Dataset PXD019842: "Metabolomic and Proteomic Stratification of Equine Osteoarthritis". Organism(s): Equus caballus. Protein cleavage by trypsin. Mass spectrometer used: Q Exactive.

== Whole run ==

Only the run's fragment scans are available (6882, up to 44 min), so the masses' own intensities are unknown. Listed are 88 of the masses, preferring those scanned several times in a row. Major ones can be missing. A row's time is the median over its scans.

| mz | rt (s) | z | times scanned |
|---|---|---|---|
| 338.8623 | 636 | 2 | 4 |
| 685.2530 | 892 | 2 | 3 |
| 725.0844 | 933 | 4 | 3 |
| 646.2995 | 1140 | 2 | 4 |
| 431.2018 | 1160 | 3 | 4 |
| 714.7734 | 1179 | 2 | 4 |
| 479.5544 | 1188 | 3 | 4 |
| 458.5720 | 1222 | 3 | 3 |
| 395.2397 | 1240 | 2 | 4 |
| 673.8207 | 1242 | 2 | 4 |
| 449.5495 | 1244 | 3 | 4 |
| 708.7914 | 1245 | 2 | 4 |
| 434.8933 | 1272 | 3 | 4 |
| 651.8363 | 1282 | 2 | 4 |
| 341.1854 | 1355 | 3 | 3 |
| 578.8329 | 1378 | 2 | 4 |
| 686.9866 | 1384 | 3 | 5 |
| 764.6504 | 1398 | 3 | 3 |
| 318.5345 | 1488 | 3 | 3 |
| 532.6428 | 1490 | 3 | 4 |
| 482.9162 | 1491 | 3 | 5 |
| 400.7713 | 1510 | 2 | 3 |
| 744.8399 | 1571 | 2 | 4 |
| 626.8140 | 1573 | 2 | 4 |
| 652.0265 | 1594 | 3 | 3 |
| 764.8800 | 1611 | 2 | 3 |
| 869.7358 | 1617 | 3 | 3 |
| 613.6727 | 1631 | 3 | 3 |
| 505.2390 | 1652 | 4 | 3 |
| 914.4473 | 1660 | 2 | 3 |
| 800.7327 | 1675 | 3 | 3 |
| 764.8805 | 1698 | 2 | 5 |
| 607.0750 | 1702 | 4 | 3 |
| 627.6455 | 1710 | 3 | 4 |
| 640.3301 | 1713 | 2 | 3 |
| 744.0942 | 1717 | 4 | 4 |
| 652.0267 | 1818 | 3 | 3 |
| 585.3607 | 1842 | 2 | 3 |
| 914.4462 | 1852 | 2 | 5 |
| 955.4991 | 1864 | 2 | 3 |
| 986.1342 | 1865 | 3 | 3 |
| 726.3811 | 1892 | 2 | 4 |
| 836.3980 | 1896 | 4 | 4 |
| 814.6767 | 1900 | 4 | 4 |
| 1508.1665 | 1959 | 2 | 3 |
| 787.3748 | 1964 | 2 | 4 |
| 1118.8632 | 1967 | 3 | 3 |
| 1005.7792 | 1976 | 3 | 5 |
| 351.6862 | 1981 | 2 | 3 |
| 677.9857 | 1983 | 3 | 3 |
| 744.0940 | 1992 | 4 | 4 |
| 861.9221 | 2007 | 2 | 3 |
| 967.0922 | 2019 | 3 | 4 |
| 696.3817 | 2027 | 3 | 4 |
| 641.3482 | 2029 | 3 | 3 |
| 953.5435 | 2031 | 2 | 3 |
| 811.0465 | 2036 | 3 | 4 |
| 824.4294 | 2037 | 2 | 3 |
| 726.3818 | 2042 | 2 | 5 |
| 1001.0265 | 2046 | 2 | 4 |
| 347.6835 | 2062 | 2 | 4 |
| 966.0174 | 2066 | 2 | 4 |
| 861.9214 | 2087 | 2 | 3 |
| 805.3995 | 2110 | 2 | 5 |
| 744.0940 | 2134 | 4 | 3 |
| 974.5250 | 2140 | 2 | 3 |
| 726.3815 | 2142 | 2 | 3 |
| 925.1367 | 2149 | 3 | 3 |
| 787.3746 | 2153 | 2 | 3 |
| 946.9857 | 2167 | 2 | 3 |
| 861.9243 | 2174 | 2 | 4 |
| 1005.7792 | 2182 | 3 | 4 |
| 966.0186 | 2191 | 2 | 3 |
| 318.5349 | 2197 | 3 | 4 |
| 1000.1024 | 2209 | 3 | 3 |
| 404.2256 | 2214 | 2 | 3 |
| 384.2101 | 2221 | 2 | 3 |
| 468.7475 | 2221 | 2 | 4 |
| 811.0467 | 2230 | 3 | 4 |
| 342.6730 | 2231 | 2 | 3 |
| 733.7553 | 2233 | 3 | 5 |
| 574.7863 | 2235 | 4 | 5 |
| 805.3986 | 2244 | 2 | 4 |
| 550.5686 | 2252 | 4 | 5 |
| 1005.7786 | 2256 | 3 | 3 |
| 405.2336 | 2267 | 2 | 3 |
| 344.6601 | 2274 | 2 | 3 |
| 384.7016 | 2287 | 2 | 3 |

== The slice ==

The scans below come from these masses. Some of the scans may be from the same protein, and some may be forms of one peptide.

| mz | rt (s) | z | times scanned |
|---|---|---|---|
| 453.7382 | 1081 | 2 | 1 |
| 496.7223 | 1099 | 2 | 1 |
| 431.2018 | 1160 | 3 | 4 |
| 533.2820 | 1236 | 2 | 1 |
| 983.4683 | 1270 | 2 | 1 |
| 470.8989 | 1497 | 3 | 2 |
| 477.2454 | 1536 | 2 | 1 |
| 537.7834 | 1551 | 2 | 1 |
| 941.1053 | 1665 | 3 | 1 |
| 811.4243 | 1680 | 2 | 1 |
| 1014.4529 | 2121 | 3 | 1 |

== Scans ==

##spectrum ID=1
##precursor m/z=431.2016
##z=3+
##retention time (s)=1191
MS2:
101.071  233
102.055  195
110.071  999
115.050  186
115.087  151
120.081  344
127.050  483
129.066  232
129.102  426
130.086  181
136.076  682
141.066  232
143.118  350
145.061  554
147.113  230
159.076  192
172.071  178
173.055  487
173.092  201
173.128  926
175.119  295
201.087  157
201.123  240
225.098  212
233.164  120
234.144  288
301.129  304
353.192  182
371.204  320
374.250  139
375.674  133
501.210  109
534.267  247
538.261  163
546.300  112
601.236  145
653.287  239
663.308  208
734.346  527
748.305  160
Peptide: DGGGASLAEYHSK, probability 99%
Protein: Apolipoprotein A-I (APOA1, A0A9L0RR06)
Fragment annotation:
immonium H	110.071
internal SL-CO	173.128
immonium Y	136.076
a2	145.061
y6	734.346
b2	173.055
y1-H2O	129.102
y3	371.204
internal YH	301.129
y2	234.144
y4	534.267
internal SL	201.123
internal GA-CO	101.071
internal GA	129.066
internal AS-H2O	141.066
y1	147.113
internal HS	225.098
y5	663.308
internal AE-CO	173.092
immonium E	102.055
internal AS	159.076
internal GG	115.050
y3-H2O	353.192
y1-NH3	130.086
internal GGG	172.071
internal AE	201.087
internal AEYH	501.210

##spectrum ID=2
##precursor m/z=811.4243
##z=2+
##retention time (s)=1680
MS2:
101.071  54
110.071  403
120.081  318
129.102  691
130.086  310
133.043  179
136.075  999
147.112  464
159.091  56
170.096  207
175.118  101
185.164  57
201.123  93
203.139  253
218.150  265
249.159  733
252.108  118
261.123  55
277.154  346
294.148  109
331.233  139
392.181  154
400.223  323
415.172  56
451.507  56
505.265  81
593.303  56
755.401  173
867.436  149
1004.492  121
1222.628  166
Peptide: LYLDIHNYC(cam)VLAK, probability 98%
Protein: Cytokine like 1 (CYTL1, F6WCB7)
Fragment annotation:
immonium Y	136.075
a2	249.159
y1-H2O	129.102
y1	147.112
immonium H	110.071
b2	277.154
y1-NH3	130.086
y2	218.150
immonium C(cam)	133.043
b6	755.401
internal YLD	392.181
y7	867.436
y3	331.233
y8	1004.492
internal HN	252.108
y2-NH3	201.123
b4	505.265
internal HNY	415.172

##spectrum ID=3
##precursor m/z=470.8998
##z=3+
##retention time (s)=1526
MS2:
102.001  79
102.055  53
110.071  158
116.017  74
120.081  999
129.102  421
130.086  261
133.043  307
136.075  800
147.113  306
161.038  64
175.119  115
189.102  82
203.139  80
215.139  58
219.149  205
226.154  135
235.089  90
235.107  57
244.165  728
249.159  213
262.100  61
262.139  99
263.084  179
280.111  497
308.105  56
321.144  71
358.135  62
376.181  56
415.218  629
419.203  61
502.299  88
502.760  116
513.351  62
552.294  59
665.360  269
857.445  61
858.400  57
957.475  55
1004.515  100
Peptide: C(cam)FVFDRPINDK, probability 99%
Protein: Guanylate binding protein family member 6 (GBP6, A0A3Q2LTG3)
Fragment annotation:
immonium F	120.081
a2	280.111
y1-H2O	129.102
a1	133.043
y1	147.113
y1-NH3	130.086
y8^2	502.760
y8	1004.515
y2	262.139
internal FDR	419.203
y7	857.445
y9^2	552.294
b2	308.105
y3	376.181

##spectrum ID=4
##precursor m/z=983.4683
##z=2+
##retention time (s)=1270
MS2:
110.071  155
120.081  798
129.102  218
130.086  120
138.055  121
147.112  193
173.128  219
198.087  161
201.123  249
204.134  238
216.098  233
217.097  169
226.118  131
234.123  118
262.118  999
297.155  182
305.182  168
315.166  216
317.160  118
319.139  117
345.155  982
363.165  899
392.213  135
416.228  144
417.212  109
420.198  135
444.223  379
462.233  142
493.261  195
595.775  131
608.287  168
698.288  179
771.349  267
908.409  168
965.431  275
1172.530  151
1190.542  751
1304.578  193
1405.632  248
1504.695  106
Peptide: FNTVVTNPQGHYDTSTGK, probability 99%
Protein: Adiponectin B (ADIB, A0A3B0ITF5)
Fragment annotation:
b2	262.118
b3-H2O	345.155
b3	363.165
immonium F	120.081
y11	1190.542
b4-H2O	444.223
y9	965.431
y7	771.349
internal TV	201.123
y13	1405.632
y2	204.134
internal NT	216.098
internal TV-CO	173.128
y1-H2O	129.102
internal NTV	315.166
y5	493.261
y12	1304.578
y1	147.112
internal NTV-H2O	297.155
internal PQGHYD	698.288
y3	305.182
y6	608.287
y8	908.409
internal NT-H2O	198.087
immonium H	110.071
y11-H2O	1172.530
b4	462.233
y4	392.213
internal PQGH	420.198
internal PQ	226.118
y11^2	595.775
y1-NH3	130.086
a2	234.123
y14	1504.695

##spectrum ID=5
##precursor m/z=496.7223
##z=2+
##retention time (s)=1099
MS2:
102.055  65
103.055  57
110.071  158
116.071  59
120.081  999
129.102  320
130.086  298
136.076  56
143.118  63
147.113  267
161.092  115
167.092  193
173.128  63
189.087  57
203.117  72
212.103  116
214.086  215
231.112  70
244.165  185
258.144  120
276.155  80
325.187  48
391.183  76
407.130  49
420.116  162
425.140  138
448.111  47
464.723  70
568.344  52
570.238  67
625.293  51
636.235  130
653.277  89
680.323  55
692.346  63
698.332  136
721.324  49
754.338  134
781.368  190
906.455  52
Peptide: FM(ox)ETVAEK with a sodium ion in place of a proton (+21.982 Da); the site is not settled, probability 40%
Protein: Clusterin (CLU, Q29482), if the peptide is right
Fragment annotation:
immonium F	120.081
y1-H2O	129.102
y1-NH3	130.086
y1	147.113
y7-CH4SO	781.368
y6	698.332
y2-H2O	258.144
y2	276.155
b2-CH4SO	231.112
p-CH4SO^2	464.723
immonium E	102.055
y6-H2O	680.323

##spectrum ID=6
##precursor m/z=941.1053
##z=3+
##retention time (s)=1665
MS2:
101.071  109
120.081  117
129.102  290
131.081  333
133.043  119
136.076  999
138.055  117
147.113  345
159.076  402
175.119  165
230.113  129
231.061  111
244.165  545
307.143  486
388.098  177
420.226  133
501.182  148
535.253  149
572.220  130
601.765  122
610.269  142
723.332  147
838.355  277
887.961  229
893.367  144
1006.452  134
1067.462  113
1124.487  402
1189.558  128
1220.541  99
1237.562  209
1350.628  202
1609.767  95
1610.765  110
Peptide: SAADDYNRIGSSLYALGTQDSTDIC(cam)K, probability 99%
Protein: Sorting nexin (SNX6, A0A9L0TTN2)
Fragment annotation:
immonium Y	136.076
y2	307.143
y10	1124.487
b2	159.076
y1	147.113
a2	131.081
y1-H2O	129.102
y7	838.355
b13	1350.628
y4	535.253
y6	723.332
b8	893.367
b12-H2O^2	610.269
b9	1006.452
y3	420.226
b3	230.113
immonium C(cam)	133.043
y9	1067.462
internal DD	231.061
immonium Q	101.071

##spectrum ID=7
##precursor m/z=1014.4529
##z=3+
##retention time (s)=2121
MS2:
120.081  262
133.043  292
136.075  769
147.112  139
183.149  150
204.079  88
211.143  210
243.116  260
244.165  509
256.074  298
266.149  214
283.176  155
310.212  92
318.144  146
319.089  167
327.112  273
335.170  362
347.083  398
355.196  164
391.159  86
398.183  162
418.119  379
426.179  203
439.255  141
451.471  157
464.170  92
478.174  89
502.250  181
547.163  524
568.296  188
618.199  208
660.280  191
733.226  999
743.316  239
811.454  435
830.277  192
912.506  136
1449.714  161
Peptide: (+26)-C(cam)C(cam)AEADPPAC(cam)YATVFDQFTPLVEEPK, probability 40%
Protein: a variant or close relative of Albumin (ALB, P35747), if the peptide is right
Fragment annotation:
b6	733.226
immonium Y	136.075
b4	547.163
y2	244.165
y7	811.454
b2	347.083
b3	418.119
immonium C(cam)	133.043
immonium F	120.081
y4-NH3^2	243.116
internal PPA	266.149
internal PL	211.143
b5	618.199
internal PPAC(cam)	426.179
b7	830.277
internal PPAC(cam)YA	660.280
internal PLVEE	568.296
y4	502.250
a2	319.089
y3-H2O	355.196
y12	1449.714
internal PL-CO	183.149
internal PLVE	439.255
y1	147.112
y8	912.506
internal PLV	310.212
internal FDQ	391.159

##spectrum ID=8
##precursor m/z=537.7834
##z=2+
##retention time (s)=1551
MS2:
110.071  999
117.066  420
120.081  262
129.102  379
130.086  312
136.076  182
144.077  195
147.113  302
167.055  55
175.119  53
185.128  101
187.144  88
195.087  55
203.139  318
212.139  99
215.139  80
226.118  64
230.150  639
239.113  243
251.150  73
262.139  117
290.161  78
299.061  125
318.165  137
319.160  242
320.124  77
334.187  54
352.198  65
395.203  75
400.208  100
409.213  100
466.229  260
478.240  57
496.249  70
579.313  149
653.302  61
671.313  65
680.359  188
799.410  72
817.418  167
Peptide: ITHINFSDK, probability 98%
Protein: Protein phosphatase 1 regulatory subunit 42 (PPP1R42, A0A9L0SP65)
Fragment annotation:
immonium H	110.071
y1-H2O	129.102
y1-NH3	130.086
y1	147.113
immonium F	120.081
y2	262.139
a2	187.144
b2	215.139
b3	352.198
b3-H2O	334.187

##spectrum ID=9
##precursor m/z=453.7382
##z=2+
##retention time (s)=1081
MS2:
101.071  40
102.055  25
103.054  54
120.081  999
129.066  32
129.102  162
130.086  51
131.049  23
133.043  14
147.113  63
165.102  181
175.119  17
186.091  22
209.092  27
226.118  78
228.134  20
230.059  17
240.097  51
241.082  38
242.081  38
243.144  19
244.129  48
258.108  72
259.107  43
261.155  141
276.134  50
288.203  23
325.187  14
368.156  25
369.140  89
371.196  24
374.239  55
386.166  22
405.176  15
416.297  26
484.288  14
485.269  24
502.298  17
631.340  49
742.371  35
Peptide: FQEQINK, probability 99%
Protein: Guanylate binding protein family member 6 (GBP6, A0A3Q2LTG3)
Fragment annotation:
immonium F	120.081
y1-H2O	129.102
y2	261.155
internal QE	258.108
y1	147.113
y3	374.239
y1-NH3	130.086
internal QE-H2O	240.097
b2	276.134
y5	631.340
y2-NH3	244.129
b2-NH3	259.107
immonium Q	101.071
y6-NH3	742.371
immonium E	102.055
internal QEQ-H2O	368.156
y6-H2O^2	371.196
y4-NH3	485.269
internal QEQ	386.166
internal IN	228.134
y2-H2O	243.144
y4	502.298
b3	405.176
y4-H2O	484.288

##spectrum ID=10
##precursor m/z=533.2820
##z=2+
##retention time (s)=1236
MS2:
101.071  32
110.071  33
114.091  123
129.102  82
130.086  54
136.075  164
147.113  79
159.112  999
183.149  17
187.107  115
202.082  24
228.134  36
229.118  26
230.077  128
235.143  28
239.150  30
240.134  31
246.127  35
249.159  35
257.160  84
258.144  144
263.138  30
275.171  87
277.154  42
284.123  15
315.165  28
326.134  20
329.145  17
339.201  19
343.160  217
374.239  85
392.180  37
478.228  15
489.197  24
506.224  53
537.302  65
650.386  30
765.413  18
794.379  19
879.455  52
Peptide: SVNDLYVQK, probability 99%
Protein: Serpin family D member 1 (SERPIND1, F7BM31)
Fragment annotation:
a2	159.112
internal NDL	343.160
immonium Y	136.075
y2-NH3	258.144
internal ND	230.077
b2	187.107
y2	275.171
y3	374.239
y2-H2O	257.160
y1-H2O	129.102
y1	147.113
y4	537.302
y1-NH3	130.086
internal NDLY	506.224
y7	879.455
internal LY	277.154
internal DLY	392.180
internal VQ	228.134
internal LY-CO	249.159
immonium Q	101.071
y5	650.386
internal YV	263.138
internal YV-CO	235.143
internal DL	229.118
internal ND-CO	202.082
y6	765.413
internal VND	329.145
b3-NH3	284.123

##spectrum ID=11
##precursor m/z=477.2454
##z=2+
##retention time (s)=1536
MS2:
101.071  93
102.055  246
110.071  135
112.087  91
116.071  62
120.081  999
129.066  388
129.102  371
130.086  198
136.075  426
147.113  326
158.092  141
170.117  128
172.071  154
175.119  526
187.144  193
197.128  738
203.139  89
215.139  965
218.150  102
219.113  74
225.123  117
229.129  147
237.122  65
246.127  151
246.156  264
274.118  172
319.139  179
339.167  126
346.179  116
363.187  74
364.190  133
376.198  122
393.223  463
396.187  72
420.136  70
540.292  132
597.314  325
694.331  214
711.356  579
Peptide: EINGFFAR, probability 99%
Protein: Sulfhydryl oxidase (QSOX1, A0A9L0S1K0)
Fragment annotation:
immonium F	120.081
a2	215.139
y6	711.356
y1	175.119
y3	393.223
y5	597.314
y2	246.156
a1	102.055
y6-NH3	694.331
internal NGF	319.139
internal NG	172.071
y2-NH3	229.129
y1-NH3	158.092
y4	540.292
b3-H2O	339.167
y3-NH3	376.198
b2-H2O	225.123
immonium R-NH3	112.087
internal FA	219.113
b4-H2O	396.187

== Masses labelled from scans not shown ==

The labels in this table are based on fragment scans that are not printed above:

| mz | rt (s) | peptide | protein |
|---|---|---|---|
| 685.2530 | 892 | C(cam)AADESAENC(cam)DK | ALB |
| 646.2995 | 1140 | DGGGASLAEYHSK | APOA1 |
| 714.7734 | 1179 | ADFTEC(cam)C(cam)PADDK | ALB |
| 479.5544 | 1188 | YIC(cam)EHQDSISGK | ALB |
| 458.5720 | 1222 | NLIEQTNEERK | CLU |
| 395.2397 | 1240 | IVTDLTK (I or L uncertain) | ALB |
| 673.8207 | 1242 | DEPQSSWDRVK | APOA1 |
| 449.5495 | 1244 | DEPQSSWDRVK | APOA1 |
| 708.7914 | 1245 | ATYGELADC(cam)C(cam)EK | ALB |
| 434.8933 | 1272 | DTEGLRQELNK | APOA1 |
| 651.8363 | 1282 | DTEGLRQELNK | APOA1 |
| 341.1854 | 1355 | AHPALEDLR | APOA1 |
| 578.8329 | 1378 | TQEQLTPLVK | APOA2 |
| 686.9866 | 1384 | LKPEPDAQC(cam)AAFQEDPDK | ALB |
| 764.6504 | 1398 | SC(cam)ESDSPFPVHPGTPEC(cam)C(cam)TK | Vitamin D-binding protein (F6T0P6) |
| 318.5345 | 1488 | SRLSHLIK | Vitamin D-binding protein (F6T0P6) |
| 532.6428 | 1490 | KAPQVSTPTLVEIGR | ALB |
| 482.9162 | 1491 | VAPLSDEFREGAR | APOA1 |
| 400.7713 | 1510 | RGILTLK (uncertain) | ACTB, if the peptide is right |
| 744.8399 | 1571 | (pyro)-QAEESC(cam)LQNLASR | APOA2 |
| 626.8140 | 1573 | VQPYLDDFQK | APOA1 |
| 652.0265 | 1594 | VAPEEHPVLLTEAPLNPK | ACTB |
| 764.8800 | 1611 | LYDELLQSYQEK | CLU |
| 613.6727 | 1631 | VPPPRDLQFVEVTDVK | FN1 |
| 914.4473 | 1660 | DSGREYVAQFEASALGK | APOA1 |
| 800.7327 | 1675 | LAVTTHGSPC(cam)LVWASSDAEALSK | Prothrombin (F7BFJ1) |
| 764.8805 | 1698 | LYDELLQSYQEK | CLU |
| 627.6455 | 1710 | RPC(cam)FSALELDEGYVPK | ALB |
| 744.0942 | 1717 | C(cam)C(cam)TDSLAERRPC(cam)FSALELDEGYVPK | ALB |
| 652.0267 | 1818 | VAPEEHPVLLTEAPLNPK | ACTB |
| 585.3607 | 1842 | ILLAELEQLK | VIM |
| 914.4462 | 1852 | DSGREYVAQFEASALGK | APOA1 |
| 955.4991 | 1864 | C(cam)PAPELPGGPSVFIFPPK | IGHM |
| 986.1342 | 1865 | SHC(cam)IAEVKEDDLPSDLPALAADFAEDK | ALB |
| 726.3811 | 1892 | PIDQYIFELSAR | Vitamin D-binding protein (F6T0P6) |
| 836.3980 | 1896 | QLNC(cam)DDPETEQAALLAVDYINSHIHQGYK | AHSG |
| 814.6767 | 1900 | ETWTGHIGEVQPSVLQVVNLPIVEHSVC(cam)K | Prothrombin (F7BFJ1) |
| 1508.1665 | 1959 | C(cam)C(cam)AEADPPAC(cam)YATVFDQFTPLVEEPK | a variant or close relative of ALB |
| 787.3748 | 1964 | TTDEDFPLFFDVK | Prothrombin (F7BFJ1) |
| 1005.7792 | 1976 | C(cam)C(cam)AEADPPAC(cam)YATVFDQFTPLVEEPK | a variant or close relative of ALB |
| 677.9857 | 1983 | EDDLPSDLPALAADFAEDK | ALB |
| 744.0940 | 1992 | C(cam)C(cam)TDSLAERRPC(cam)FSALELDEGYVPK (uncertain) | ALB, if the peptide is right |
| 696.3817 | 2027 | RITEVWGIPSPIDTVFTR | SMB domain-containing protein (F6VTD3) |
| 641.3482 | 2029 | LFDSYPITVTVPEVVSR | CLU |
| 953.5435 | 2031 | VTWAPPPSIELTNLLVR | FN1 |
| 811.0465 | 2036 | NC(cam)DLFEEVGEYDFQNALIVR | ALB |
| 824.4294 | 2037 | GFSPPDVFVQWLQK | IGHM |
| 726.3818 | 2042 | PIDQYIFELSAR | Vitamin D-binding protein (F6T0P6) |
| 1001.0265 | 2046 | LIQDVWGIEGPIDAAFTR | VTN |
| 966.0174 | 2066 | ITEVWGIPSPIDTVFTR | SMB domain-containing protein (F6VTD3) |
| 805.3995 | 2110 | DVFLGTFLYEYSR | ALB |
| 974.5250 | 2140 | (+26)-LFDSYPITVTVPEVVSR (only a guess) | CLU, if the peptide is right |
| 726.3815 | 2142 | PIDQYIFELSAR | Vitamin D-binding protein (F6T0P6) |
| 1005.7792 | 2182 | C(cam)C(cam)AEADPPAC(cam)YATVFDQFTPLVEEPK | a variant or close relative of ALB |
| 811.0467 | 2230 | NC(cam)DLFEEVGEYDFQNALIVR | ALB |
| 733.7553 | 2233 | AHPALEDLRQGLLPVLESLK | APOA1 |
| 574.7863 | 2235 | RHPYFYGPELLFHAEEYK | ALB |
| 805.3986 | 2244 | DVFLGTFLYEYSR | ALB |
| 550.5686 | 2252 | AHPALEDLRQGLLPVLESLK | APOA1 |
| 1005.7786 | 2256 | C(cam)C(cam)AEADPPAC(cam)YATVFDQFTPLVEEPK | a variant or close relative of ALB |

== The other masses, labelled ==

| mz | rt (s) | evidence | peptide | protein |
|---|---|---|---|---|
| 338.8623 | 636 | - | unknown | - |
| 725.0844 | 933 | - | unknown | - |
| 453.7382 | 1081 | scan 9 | FQEQINK | GBP6 |
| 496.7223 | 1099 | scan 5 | FM(ox)ETVAEK and a sodium ion in place of a proton (+21.982 Da), position not fixed by the fragments (only a guess) | CLU, if the peptide is right |
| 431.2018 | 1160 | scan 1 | DGGGASLAEYHSK | APOA1 |
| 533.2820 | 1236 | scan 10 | SVNDLYVQK | SERPIND1 |
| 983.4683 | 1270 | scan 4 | FNTVVTNPQGHYDTSTGK | ADIB |
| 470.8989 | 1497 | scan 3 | C(cam)FVFDRPINDK | GBP6 |
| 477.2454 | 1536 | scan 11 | EINGFFAR | QSOX1 |
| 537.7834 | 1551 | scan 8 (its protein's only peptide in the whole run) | ITHINFSDK | PPP1R42 (rests on one peptide) |
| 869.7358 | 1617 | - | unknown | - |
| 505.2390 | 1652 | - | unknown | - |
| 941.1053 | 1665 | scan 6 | SAADDYNRIGSSLYALGTQDSTDIC(cam)K | SNX6 |
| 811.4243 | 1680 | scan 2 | LYLDIHNYC(cam)VLAK | CYTL1 |
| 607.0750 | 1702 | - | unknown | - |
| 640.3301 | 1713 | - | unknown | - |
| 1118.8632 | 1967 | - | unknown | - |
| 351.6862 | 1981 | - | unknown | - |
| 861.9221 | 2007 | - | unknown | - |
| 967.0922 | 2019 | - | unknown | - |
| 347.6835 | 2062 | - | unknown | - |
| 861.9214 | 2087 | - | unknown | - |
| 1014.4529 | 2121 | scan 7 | (+26)-C(cam)C(cam)AEADPPAC(cam)YATVFDQFTPLVEEPK (only a guess) | a variant or close relative of ALB, if the peptide is right |
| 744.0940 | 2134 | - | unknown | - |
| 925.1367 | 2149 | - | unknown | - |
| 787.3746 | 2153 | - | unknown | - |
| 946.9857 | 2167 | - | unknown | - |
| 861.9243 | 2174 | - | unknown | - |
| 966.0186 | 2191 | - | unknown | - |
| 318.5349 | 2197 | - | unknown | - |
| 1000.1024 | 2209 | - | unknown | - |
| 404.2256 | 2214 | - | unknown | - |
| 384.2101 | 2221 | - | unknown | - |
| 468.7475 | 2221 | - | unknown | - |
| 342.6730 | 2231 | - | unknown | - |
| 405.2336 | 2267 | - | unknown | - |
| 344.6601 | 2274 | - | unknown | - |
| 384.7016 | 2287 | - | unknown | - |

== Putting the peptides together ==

- Scans 3 and 9: 2 peptides of Guanylate binding protein family member 6 (GBP6, A0A3Q2LTG3). These scans cover residues 233-243 and 261-267 of its 629 residues.